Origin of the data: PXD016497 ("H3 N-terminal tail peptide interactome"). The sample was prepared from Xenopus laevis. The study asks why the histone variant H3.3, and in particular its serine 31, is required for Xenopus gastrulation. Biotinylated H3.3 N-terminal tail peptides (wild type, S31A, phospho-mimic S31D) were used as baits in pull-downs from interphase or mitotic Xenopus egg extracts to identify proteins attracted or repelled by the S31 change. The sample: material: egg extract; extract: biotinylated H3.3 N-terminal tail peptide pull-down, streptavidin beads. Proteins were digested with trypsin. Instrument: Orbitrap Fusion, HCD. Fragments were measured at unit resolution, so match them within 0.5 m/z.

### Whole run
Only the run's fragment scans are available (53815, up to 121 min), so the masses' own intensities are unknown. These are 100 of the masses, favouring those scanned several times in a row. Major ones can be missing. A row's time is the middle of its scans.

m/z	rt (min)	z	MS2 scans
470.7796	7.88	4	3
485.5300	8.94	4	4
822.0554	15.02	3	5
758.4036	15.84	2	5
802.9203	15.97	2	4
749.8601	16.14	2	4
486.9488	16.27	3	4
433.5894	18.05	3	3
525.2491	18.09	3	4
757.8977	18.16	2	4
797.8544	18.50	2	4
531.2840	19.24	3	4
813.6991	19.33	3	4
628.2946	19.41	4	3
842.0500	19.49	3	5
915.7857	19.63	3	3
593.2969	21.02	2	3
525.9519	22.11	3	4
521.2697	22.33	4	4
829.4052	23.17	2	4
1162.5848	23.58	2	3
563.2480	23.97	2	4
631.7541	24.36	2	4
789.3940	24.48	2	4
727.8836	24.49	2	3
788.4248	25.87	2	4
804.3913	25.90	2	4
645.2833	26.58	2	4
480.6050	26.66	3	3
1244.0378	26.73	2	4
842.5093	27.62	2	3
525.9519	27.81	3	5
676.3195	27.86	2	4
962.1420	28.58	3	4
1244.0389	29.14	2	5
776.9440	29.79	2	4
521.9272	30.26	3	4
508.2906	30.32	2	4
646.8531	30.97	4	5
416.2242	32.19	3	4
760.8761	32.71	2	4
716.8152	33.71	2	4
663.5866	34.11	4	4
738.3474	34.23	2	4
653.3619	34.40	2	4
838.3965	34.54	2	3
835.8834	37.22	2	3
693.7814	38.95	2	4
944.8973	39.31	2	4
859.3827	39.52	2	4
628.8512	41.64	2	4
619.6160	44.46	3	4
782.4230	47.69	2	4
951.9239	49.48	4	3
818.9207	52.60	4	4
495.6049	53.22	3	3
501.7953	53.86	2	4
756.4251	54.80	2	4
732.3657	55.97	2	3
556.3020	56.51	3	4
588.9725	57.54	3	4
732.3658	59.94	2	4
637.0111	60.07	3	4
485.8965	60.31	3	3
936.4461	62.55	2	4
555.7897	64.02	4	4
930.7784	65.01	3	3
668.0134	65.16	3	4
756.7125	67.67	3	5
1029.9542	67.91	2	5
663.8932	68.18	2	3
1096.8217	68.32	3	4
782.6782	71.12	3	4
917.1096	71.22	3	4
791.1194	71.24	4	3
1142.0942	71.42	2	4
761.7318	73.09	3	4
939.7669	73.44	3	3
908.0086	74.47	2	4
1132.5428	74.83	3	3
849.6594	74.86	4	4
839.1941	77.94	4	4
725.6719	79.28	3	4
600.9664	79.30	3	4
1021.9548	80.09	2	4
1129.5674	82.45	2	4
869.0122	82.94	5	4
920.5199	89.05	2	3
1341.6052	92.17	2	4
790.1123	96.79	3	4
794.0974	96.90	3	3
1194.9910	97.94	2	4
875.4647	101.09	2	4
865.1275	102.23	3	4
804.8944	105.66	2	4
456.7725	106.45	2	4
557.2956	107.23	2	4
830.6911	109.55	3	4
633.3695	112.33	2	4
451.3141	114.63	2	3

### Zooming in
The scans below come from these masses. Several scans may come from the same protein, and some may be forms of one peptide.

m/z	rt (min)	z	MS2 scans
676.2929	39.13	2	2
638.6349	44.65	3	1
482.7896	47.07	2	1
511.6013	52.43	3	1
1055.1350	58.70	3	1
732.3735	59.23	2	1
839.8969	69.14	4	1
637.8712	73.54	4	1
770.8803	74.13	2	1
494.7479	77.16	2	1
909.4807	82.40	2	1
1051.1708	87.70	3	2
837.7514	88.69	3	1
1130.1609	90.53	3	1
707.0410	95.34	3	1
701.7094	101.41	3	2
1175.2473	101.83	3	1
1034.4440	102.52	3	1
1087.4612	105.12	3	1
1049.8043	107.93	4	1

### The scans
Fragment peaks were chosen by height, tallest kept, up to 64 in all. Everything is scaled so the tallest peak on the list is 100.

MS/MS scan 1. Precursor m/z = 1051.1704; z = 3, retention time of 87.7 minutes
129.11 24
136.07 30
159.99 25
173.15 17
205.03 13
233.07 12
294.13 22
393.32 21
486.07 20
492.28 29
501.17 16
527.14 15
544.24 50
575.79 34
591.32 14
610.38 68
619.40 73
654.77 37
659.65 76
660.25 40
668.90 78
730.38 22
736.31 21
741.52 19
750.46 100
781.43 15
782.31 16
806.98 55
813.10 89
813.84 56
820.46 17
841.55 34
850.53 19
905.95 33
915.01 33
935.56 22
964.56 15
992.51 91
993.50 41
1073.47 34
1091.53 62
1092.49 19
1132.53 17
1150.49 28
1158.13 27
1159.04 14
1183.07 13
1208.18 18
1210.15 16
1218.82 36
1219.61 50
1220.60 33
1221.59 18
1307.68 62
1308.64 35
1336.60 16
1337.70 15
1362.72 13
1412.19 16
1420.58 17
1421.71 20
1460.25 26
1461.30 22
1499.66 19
Leading candidate: MTPPTAEEIGHCDSVYLSEVGDTQVVVFK
Assignment confidence: near certain, 99%
Matched peaks: 992.51: y9; 1307.68: y12; 1091.53: y10; 993.50: y9 M+1; 1308.64: y12 M+1; 136.07: imm(Y); 492.28: y4; 1460.25: y27++; 129.11: y1-H2O; 294.13: y2; 935.56: y8; 393.32: y3; 1092.49: y10 M+1; 1208.18: b23-H2O++; 820.46: y7; 1420.58: y13 or b27-H2O++; 591.32: y5; 205.03: a2; 233.07: b2

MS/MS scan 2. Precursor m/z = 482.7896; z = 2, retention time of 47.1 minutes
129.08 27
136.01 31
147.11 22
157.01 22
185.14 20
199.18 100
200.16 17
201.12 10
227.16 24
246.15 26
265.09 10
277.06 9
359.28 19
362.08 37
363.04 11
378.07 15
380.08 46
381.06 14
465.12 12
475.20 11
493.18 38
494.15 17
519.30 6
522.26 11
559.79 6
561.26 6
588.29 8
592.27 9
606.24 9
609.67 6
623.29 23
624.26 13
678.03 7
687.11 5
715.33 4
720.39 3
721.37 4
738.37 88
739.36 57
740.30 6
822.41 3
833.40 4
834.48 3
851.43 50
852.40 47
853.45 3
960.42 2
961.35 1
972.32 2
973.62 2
Leading candidate: ILDTYLVK
Assignment confidence: near certain, 99%
Matched peaks: 199.18: a2; 738.37: y6; 851.43: y7; 136.01: imm(Y); 129.08: y1-H2O; 246.15: y2; 227.16: b2; 623.29: y5; 147.11: y1; 359.28: y3; 522.26: y4; 606.24: b5; 588.29: b5-H2O; 721.37: y6-NH3; 833.40: y7-H2O; 720.39: y6-H2O

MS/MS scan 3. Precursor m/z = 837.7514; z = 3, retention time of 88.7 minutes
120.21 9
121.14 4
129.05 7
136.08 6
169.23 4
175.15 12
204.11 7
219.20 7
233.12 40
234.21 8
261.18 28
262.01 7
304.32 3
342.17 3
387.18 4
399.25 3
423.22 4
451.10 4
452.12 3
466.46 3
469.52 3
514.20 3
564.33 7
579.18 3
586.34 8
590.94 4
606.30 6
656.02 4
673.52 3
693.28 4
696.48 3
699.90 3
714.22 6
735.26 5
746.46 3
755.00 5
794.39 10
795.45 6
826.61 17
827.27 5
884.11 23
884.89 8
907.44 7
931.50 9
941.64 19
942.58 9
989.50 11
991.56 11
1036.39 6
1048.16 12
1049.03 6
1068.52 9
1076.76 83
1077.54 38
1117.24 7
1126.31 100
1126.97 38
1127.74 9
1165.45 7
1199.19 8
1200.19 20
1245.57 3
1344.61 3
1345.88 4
Leading candidate: IFVGNVDDRTTQEEITELFER
Assignment confidence: near certain, 99%
Matched peaks: 1126.31: y19++; 1076.76: y18++; 233.12: a2; 261.18: b2; 884.11: y14++; 941.64: y15++; 826.61: y13++; 1048.16: y17++; 175.15: y1; 794.39: y6; 120.21: imm(F); 1165.45: y9; 564.33: y4; 907.44: y7; 1036.39: y8; 795.45: y6 M+1; 693.28: y5; 451.10: y3; 304.32: y2; 514.20: b5-NH3; 399.25: b4-H2O; 342.17: b3-H2O

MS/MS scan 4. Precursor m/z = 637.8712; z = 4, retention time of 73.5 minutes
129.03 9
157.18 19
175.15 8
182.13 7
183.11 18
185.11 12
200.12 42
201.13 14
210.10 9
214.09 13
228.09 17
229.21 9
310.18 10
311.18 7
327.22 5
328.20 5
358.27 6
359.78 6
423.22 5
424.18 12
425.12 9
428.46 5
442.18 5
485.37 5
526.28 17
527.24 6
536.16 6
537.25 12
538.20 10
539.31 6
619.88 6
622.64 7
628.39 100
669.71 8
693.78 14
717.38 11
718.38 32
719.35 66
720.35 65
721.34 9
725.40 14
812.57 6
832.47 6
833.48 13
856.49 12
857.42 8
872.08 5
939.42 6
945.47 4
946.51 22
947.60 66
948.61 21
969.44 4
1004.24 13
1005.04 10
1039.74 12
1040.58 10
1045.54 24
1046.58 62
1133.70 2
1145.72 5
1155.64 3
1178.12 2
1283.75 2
Leading candidate: LATNAAITVLRVDQIIMAKPAGGPK
Assignment confidence: near certain, 99%
Matched peaks: 947.60: y18++; 157.18: a2; 526.28: y6; 725.40: y8; 693.78: y20+++; 1004.24: y19++; 856.49: y9; 1039.74: y20++; 185.11: b2; 717.38: y21+++; 129.03: y1-H2O; 857.42: y9 M+1; 358.27: y4; 812.57: y24+++; 527.24: y6 M+1; 969.44: y10

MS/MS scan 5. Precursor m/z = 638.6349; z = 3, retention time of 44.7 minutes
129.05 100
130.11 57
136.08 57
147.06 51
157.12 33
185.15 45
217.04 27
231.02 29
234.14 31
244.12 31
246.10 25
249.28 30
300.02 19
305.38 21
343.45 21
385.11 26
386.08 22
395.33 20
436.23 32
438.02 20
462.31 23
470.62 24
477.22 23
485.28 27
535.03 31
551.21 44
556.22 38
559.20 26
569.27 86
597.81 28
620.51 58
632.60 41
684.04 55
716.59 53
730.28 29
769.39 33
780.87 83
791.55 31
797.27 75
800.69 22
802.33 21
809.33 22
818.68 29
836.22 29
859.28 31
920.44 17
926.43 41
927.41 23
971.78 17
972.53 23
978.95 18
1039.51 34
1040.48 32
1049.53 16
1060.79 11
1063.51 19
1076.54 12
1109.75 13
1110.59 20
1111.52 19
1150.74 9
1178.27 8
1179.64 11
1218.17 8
Leading candidate: AAIDSCNEALEIDPSHTK
Assignment confidence: near certain, 98%
Matched peaks: 129.05: y1-H2O; 569.27: y5; 797.27: y7; 620.51: y11++; 147.06: y1; 926.43: y8; 632.60: parent-H2O+++; 556.22: y10++; 1039.51: y9; 231.02: y2-NH3; 559.20: b11++; 385.11: y3; 927.41: y8 M+1; 438.02: b9++; 1110.59: y10

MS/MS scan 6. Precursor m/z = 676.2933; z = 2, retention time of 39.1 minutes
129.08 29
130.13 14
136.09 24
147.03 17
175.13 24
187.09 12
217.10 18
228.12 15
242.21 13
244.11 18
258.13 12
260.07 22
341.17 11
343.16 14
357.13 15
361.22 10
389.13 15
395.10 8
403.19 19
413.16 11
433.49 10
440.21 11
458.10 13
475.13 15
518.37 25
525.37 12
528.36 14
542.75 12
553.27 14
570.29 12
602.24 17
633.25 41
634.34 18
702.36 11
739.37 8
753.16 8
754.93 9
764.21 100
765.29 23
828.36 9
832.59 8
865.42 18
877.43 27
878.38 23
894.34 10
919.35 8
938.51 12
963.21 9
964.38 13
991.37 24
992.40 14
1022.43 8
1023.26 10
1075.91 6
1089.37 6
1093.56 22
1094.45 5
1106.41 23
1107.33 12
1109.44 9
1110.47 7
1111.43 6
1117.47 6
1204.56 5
Leading candidate: GSTDNLMDDVER
Assignment confidence: near certain, 99%
Matched peaks: 764.21: y6; 633.25: y5; 877.43: y7; 518.37: y4; 991.37: y8; 175.13: y1; 765.29: y6 M+1; 1106.41: y9; 403.19: y3; 634.34: y5 M+1; 228.12: b3-H2O; 475.13: b5; 343.16: b4-H2O; 992.40: y8 M+1; 458.10: b5-NH3; 1107.33: y9 M+1; 570.29: b6-H2O; 361.22: b4; 1089.37: y9-NH3

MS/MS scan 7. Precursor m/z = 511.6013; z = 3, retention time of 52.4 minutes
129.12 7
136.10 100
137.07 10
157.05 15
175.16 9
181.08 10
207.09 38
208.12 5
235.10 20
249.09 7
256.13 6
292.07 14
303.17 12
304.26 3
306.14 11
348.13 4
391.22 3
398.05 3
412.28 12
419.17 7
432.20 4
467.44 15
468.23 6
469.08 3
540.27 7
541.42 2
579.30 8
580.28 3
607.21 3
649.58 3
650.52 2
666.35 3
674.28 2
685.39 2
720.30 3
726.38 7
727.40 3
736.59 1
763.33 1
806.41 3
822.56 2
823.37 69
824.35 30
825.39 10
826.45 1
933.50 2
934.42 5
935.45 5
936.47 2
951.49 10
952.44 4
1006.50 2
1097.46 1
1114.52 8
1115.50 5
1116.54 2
Leading candidate: YAALYQPFFEKR
Assignment confidence: near certain, 99%
Matched peaks: 136.10: imm(Y); 823.37: y6; 207.09: a2; 824.35: y6 M+1; 235.10: b2; 467.44: y7-H2O++; 157.05: y1-H2O; 303.17: y2; 412.28: y6++; 306.14: b3; 951.49: y7; 175.16: y1; 1114.52: y8; 579.30: y4; 726.38: y5; 419.17: b4; 934.42: y7-NH3; 1115.50: y8 M+1; 432.20: y3; 952.44: y7 M+1; 806.41: y6-NH3; 391.22: a4; 580.28: y4 M+1; 727.40: y5 M+1

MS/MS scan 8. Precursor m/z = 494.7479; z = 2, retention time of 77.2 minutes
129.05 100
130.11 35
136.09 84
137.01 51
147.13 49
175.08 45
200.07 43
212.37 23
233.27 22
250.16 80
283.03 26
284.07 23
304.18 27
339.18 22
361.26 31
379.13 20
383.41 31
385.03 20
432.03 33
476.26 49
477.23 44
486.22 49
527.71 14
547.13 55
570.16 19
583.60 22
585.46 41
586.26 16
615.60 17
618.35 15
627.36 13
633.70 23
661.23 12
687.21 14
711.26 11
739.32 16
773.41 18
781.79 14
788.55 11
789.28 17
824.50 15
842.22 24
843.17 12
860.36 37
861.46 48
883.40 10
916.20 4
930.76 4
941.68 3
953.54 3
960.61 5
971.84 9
Leading candidate: KAQNPAECK
Assignment confidence: near certain, 99%
Matched peaks: 129.05: y1-H2O; 250.16: y2; 547.13: y5; 147.13: y1; 200.07: b2; 860.36: y8; 842.22: b8; 379.13: y3; 789.28: y7; 739.32: b7; 843.17: b8 M+1; 661.23: y6

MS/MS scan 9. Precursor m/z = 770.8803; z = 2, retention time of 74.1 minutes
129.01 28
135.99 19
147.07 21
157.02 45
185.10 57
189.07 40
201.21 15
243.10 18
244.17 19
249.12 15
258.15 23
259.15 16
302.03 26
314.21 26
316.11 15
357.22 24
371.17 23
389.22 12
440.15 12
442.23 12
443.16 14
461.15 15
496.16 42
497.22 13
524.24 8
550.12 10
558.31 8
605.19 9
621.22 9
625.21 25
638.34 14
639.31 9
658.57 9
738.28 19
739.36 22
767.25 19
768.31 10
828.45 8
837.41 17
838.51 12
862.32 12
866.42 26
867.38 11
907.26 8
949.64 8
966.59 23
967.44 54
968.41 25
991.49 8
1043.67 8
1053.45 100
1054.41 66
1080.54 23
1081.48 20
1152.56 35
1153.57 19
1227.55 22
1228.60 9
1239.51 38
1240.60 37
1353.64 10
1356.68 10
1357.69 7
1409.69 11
Leading candidate: MGLSVSEVIEGYEK
Assignment confidence: near certain, 99%
Matched peaks: 1053.45: y9; 1054.41: y9 M+1; 496.16: y4; 189.07: b2; 1239.51: y11; 1152.56: y10; 129.01: y1-H2O; 302.03: b3; 625.21: y5; 371.17: b4-H2O; 258.15: y2-H2O; 147.07: y1; 1153.57: y10 M+1; 738.28: y6; 135.99: imm(Y); 837.41: y7; 497.22: y4 M+1; 838.51: y7 M+1; 389.22: b4; 1409.69: y13; 558.31: b6-NH3

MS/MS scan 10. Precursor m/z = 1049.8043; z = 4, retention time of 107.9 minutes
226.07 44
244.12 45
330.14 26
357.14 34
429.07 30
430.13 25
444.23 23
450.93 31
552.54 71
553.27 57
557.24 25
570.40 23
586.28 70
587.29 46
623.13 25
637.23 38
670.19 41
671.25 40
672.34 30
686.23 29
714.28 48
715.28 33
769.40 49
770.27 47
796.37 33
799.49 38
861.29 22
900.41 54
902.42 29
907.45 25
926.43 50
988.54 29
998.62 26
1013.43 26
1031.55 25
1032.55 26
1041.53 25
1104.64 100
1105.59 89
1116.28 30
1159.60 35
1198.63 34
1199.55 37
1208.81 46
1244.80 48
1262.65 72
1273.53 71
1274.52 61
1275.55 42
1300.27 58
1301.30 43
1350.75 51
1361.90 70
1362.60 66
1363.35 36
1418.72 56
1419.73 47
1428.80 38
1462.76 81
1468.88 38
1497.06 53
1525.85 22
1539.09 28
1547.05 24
Leading candidate: ARQLTAQMMQNPQVLAALQERLDDLVGTPTGYIESLPK
Assignment confidence: very likely, 90%
Matched peaks: 1104.64: y10; 1105.59: y10 M+1; 1462.76: y27++; 1262.65: y12; 1273.53: b11; 1361.90: b24++; 1274.52: b11 M+1; 1300.27: y24++; 553.27: b5-NH3 or y10++; 1418.72: b25++; 900.41: b8; 1350.75: b37+++; 769.40: b7; 244.12: y2; 637.23: b11++; 799.49: b14++; 1159.60: b10; 357.14: y3; 450.93: b8++; 1116.28: y20++; 686.23: y6 or b12++; 1013.43: b9-H2O or y28+++; 1031.55: b9; 1547.05: b28++; 444.23: y4; 570.40: b5

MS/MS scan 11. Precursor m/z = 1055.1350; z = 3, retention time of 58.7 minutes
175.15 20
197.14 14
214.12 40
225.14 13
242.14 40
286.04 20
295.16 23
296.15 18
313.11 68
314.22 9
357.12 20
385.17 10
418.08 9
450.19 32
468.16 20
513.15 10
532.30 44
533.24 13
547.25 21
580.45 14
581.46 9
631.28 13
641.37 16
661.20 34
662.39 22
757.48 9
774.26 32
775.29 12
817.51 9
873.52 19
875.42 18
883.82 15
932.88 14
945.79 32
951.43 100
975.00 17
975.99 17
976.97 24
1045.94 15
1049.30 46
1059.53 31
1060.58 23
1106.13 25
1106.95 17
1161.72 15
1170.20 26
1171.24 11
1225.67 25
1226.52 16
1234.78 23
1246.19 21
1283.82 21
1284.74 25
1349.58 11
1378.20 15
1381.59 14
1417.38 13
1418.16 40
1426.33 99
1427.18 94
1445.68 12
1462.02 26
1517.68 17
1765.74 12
Leading candidate: QLAPGMVQQM(ox)QSVCSD(-h2o)CNGEGEVINEKDR
Assignment confidence: toss-up, 50%
Alternatives: QLAPGMVQQM(ox)QSVCS(-h2o)DCNGEGEVINEKDR [long shot, 25%]; QLAPGMVQQM(ox)QSVCSDCNGE(-h2o)GEVINEKDR [long shot, 5%]; something unlisted [long shot, 20%]
Matched peaks under the best match: 1426.33: y26++; 313.11: b3; 1049.30: parent-H2O+++; 242.14: b2; 214.12: a2; 661.20: y5; 774.26: y6; 450.19: b5-NH3; 1059.53: y9; 1462.02: y27++; 1170.20: y21++; 1106.13: y20++; 1060.58: y9 M+1; 295.16: b3-H2O; 547.25: y4; 1283.82: y23++; 175.15: y1; 873.52: y7; 875.42: y16++; 1517.68: b14; 975.00: y27+++; 225.14: b2-NH3; 775.29: y6 M+1; 418.08: y3

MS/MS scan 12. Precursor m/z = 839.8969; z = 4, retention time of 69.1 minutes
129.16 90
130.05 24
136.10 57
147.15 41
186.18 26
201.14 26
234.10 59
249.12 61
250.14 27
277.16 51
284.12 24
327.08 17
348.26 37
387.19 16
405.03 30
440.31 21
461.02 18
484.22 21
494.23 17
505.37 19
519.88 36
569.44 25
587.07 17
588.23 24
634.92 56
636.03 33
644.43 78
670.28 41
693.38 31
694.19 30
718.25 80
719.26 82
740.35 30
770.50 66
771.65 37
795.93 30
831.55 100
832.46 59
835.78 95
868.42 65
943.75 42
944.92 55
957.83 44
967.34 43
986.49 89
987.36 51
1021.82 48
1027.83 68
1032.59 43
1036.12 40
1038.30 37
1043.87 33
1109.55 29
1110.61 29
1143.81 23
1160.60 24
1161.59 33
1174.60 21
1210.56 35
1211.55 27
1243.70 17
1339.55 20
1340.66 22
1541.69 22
Leading candidate: LYAMHQEGNKNVGFDIEAETAAVKDMMESK
Assignment confidence: near certain, 99%
Matched peaks: 835.78: parent-H2O++++; 129.16: y1-H2O; 986.49: y18++; 1027.83: y28+++; 770.50: y14++; 868.42: y7; 249.12: a2; 234.10: y2; 136.10: imm(Y); 277.16: b2; 957.83: y17++; 967.34: y8; 147.15: y1; 670.28: y12++; 1036.12: y19++; 348.26: b3; 519.88: y9++; 1210.56: y11; 693.38: b12++; 740.35: y6; 1109.55: y10; 1211.55: y11 M+1; 588.23: a5; 484.22: y8++; 1339.55: y12; 494.23: y4; 587.07: b10++

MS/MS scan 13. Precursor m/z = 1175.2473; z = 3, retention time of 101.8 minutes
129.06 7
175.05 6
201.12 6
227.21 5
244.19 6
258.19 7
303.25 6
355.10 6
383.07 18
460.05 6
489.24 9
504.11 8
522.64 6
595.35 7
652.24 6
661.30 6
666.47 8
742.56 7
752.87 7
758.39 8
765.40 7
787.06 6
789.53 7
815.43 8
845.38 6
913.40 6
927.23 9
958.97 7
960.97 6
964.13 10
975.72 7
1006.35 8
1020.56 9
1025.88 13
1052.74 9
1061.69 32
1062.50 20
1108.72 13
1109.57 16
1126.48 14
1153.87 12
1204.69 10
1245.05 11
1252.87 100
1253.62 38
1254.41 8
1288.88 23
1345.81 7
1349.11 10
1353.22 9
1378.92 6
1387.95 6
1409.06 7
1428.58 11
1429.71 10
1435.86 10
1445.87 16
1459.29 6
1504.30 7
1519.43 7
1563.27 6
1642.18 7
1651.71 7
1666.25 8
Leading candidate: ITFSGEADQAPGVEPGDIVLVLQEQDHEVFQR
Assignment confidence: very likely, 90%
Matched peaks: 1252.87: y22++; 1061.69: y18++; 1126.48: y19++; 1025.88: y28+++; 1428.58: y11; 964.13: y26+++; 1429.71: y11 M+1; 1020.56: b10; 927.23: y15++; 489.24: b5-NH3; 1052.74: y18-H2O++; 815.43: y6; 661.30: y5-NH3; 913.40: y7-NH3; 303.25: y2; 175.05: y1

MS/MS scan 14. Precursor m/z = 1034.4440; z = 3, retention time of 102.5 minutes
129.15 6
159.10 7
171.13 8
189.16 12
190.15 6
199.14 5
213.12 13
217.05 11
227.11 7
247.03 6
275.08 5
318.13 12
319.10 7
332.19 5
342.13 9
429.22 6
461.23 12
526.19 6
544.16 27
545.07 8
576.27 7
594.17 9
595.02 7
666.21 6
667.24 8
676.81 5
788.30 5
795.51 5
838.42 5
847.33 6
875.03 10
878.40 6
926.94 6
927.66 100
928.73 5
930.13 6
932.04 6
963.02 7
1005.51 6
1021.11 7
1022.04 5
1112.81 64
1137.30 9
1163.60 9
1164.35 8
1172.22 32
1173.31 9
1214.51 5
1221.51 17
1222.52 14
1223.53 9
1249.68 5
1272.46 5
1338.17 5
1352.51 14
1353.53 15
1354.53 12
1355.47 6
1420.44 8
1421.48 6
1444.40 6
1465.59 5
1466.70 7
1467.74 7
Leading candidate: SEPDESDPFSFDGPEIM(ox)GCT(-h2o)GCLIDWKK
Assignment confidence: long shot, 30%
Alternatives: something unlisted [likely, 70%]
Matched peaks: 1353.53: b12; 1352.51: y12; 189.16: a2; 461.23: y3; 1354.53: b12 M+1; 217.05: b2; 875.03: y16++; 576.27: y4; 159.10: imm(W); 429.22: b4; 930.13: y25+++; 275.08: y2; 199.14: b2-H2O; 676.81: y12++; 1465.59: y13; 1272.46: y23++

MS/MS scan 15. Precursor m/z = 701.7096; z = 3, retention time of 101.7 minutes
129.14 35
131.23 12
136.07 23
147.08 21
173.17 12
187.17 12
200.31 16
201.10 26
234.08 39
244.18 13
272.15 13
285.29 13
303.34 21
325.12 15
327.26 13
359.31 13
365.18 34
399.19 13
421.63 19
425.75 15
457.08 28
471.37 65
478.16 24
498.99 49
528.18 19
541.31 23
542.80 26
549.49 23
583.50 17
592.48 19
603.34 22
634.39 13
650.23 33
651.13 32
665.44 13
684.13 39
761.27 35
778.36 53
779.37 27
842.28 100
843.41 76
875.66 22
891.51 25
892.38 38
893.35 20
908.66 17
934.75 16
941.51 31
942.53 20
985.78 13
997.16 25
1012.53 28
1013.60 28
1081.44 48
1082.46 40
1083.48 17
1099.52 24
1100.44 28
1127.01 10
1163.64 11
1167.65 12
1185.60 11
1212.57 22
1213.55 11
Leading candidate: NLRDVDEVASLLQTAIMSK
Assignment confidence: near certain, 99%
Matched peaks: 842.28: b7; 471.37: b8++; 778.36: y7; 498.99: b4; 234.08: y2; 129.14: y1-H2O; 365.18: y3; 650.23: y6; 941.51: b8; 1012.53: b9; 779.37: y7 M+1; 891.51: y8; 1099.52: b10; 478.16: y4; 541.31: b10-H2O++; 1212.57: b11; 147.08: y1; 942.53: b8 M+1; 421.63: b7++; 1213.55: b11 M+1

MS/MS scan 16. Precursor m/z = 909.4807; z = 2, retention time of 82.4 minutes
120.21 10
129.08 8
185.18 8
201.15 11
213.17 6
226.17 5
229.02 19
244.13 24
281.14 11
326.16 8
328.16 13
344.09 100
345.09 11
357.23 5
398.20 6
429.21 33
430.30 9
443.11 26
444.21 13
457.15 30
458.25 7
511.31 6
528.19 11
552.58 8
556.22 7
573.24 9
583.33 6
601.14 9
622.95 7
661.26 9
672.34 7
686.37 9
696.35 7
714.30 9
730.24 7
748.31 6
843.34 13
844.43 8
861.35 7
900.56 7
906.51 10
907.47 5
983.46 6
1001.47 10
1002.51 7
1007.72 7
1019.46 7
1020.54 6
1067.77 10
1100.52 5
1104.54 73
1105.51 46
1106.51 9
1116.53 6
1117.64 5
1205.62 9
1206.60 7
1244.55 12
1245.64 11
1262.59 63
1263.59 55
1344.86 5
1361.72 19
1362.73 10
Relative to scan 10, this peptide measures about 2378.24 Da lighter. Shared peaks include scan 10's y2, y3, y4, y10 and y12.
Leading candidate: LDDLVGTPTGYIESLPK
Assignment confidence: near certain, 99%
Matched peaks: 344.09: b3; 1104.54: y10; 1262.59: y12; 1263.59: y12 M+1; 1105.51: y10 M+1; 429.21: a4; 457.15: b4; 244.13: y2; 229.02: b2; 1361.72: y13; 444.21: y4; 1244.55: y12-H2O; 528.19: a5; 201.15: a2; 906.51: y8; 1362.73: y13 M+1; 1205.62: y11; 714.30: b7; 686.37: y6; 573.24: y5; 326.16: b3-H2O; 129.08: y1-H2O; 458.25: b4 M+1; 672.34: y13-H2O++; 900.56: parent-H2O++; 1206.60: y11 M+1; 622.95: y12-H2O++; 696.35: b7-H2O; 357.23: y3; 907.47: y8 M+1; 226.17: y2-H2O

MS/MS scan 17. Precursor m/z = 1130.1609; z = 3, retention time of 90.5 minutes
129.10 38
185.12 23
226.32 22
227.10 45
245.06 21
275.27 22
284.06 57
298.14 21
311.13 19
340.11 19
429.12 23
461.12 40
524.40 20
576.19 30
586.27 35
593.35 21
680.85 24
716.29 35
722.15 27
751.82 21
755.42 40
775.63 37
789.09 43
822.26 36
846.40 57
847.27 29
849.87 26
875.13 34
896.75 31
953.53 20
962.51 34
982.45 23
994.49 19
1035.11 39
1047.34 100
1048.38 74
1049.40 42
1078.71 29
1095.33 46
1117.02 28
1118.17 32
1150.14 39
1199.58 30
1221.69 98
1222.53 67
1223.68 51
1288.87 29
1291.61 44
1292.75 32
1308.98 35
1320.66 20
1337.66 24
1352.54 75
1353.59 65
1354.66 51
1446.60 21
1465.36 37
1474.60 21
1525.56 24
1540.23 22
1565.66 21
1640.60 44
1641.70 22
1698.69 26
Leading candidate: MRSEPDESDPFSFDGPE(-h2o)IM(ox)GCTGCLIDWKK
Assignment confidence: long shot, 25%
Alternatives: MRSEPDESDPFSFDGPEIM(ox)GCT(-h2o)GCLIDWKK [long shot, 10%]; something unlisted [likely, 65%]
Matched peaks under the best match: 1047.34: b9; 1048.38: b9 M+1; 846.40: y15++; 1291.61: b11; 1640.60: b14; 461.12: y3; 129.10: y1-H2O; 716.29: b6; 875.13: y16++; 962.51: y8; 1292.75: b11 M+1; 576.19: y4; 1525.56: b13; 680.85: b12-H2O++; 275.27: y2; 1641.70: b14 M+1; 524.40: b9++; 953.53: b17++

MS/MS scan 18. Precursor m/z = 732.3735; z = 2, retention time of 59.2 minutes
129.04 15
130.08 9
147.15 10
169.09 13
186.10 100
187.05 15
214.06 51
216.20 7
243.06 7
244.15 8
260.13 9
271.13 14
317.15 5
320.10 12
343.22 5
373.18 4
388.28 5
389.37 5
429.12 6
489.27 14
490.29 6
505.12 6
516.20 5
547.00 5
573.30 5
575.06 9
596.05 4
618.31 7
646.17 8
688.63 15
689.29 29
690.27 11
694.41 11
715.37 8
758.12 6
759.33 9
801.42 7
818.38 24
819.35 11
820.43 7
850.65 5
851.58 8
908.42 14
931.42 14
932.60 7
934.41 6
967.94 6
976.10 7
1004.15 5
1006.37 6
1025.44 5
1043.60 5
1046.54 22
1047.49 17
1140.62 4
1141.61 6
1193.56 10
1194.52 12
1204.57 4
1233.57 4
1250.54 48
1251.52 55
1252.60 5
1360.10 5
Leading candidate: NVGFDIEAETAAVK
Assignment confidence: near certain, 99%
Matched peaks: 186.10: a2; 214.06: b2; 1250.54: y12; 689.29: y7; 818.38: y8; 1046.54: y10; 1047.49: y10 M+1; 129.04: y1-H2O; 931.42: y9; 489.27: y5; 271.13: b3; 819.35: y8 M+1; 690.27: y7 M+1; 147.15: y1; 1193.56: y11; 646.17: b6; 801.42: y8-NH3; 932.60: y9 M+1; 243.06: a3; 490.29: y5 M+1; 505.12: a5; 317.15: y3; 388.28: y4; 516.20: b5-NH3; 1233.57: y12-NH3

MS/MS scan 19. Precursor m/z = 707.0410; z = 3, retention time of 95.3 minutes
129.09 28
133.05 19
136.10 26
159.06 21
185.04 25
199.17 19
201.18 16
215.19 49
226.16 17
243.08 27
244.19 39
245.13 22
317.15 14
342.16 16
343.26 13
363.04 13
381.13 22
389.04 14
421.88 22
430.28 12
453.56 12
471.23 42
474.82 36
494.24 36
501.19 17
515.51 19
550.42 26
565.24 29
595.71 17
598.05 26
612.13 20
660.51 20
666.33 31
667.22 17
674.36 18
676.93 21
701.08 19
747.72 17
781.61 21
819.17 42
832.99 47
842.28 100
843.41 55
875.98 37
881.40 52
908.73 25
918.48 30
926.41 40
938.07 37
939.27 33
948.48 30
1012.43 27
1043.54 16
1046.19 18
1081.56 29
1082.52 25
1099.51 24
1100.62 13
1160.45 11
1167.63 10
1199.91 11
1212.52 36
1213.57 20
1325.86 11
Compared with scan 15, this peptide measures about 15.99 Da heavier. Recurring here: that scan's b7, b7++, b9, b10 and b11. Shifted by that mass: scan 15's y3 to 381.13, y4 to 494.24, y6 to 666.33.
Leading candidate: NLRDVDEVASLLQTAIM(ox)SK
Assignment confidence: near certain, 99%
Matched peaks: 842.28: b7; 843.41: b7 M+1; 471.23: b8++ or a4; 1212.52: b11; 494.24: y4; 666.33: y6; 565.24: y5; 129.09: y1-H2O; 1012.43: b9; 550.42: b10++; 1099.51: b10; 421.88: b7++; 381.13: y3; 1213.57: b11 M+1; 701.08: parent-H2O+++; 667.22: y6 M+1; 363.04: y3-H2O; 1100.62: b10 M+1

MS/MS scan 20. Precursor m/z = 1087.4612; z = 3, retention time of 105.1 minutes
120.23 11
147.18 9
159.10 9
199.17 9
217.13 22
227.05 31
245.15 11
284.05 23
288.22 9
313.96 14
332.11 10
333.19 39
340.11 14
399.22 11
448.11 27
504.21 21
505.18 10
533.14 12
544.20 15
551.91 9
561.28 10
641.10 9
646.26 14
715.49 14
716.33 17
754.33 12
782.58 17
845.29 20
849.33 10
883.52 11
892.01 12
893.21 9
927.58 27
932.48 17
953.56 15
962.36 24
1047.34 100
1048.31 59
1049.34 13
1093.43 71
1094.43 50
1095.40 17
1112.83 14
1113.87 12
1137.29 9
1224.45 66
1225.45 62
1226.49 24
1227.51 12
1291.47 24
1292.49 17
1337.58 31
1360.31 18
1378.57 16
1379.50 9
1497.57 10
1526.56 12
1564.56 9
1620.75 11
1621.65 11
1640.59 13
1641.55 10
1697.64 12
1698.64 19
Leading candidate: MRSEPDESDPFSFDGPEIM(ox)GCT(-h2o)GCLIDWK
Assignment confidence: likely, 65%
Alternatives: MRSEPDESDPFSFDGPE(-h2o)IM(ox)GCTGCLIDWK [long shot, 10%]; something unlisted [long shot, 25%]
Matched peaks under the best match: 1047.34: b9; 1224.45: y11; 1225.45: y11 M+1; 1048.31: b9 M+1; 333.19: y2; 1337.58: y12; 448.11: y3; 1291.47: b11; 962.36: b17++; 504.21: b4; 845.29: b7; 782.58: y14++; 716.33: b6; 932.48: b8; 1292.49: b11 M+1; 1378.57: b12; 953.56: b17-H2O++; 544.20: y4-NH3; 646.26: b11++; 1640.59: b14; 1697.64: b15; 1620.75: y15; 1621.65: y15 M+1; 1497.57: a13; 1641.55: b14 M+1; 849.33: b15++; 561.28: y4; 288.22: b2; 1379.50: b12 M+1; 159.10: imm(W); 147.18: y1

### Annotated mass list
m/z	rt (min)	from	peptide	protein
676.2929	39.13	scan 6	GSTDNLMDDVER	cct8.L
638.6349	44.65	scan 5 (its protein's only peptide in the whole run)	AAIDSCNEALEIDPSHTK	ppid.S (rests on one peptide)
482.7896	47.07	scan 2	ILDTYLVK	cct8.L
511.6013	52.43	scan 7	YAALYQPFFEKR	nap1l1-b
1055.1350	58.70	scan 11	QLAPGMVQQM(ox)QSVCSD(-h2o)CNGEGEVINEKDR (site uncertain)	dnaja2.L
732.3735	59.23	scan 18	NVGFDIEAETAAVK	cct8.L
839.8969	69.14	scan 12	LYAMHQEGNKNVGFDIEAETAAVKDMMESK	cct8.L
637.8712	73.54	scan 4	LATNAAITVLRVDQIIMAKPAGGPK	cct8.L
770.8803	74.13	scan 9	MGLSVSEVIEGYEK	cct8.L
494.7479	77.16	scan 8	KAQNPAECK	nap1l1-b
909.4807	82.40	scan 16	LDDLVGTPTGYIESLPK	nap1l1-b (or a close relative)
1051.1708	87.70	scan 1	MTPPTAEEIGHCDSVYLSEVGDTQVVVFK	cct8.L
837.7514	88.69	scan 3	IFVGNVDDRTTQEEITELFER	rbm14.L
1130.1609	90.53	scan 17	MRSEPDESDPFSFDGPE(-h2o)IM(ox)GCTGCLIDWKK (only a guess)	nap1l1-b (or a close relative), if the peptide is right
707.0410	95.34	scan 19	NLRDVDEVASLLQTAIM(ox)SK	cct8.L
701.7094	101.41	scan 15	NLRDVDEVASLLQTAIMSK	cct8.L
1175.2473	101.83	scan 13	ITFSGEADQAPGVEPGDIVLVLQEQDHEVFQR	dnaja2.L
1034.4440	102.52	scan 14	SEPDESDPFSFDGPEIM(ox)GCT(-h2o)GCLIDWKK (only a guess)	nap1l1-b (or a close relative), if the peptide is right
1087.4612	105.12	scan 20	MRSEPDESDPFSFDGPEIM(ox)GCT(-h2o)GCLIDWK (uncertain)	nap1l1-b (or a close relative), if the peptide is right
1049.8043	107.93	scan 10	ARQLTAQMMQNPQVLAALQERLDDLVGTPTGYIESLPK	nap1l1-b (or a close relative)

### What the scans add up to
- Scans 1, 2, 4, 6, 9, 12, 15, 18 and 19: 8 peptides of T-complex protein 1 subunit theta (cct8.L, Q7ZTL5). These scans cover residues 121-134, 153-171, 336-364, 379-390, 467-504 and 510-534 of its 546 residues.
- Scans 7, 8, 10 and 16: 4 peptides of Nucleosome assembly protein 1-like 1-B (nap1l1-b, Q7ZY81). These scans cover residues 36-73, 107-118 and 383-391 of its 393 residues. 2 of the peptides could also come from a close relative. Scans 14, 17 and 20 may belong here too.
- Scans 11 and 13: 2 peptides of DnaJ homolog subfamily A member 2 (dnaja2.L, Q7ZWL4). These scans cover residues 173-201 and 231-262 of its 411 residues.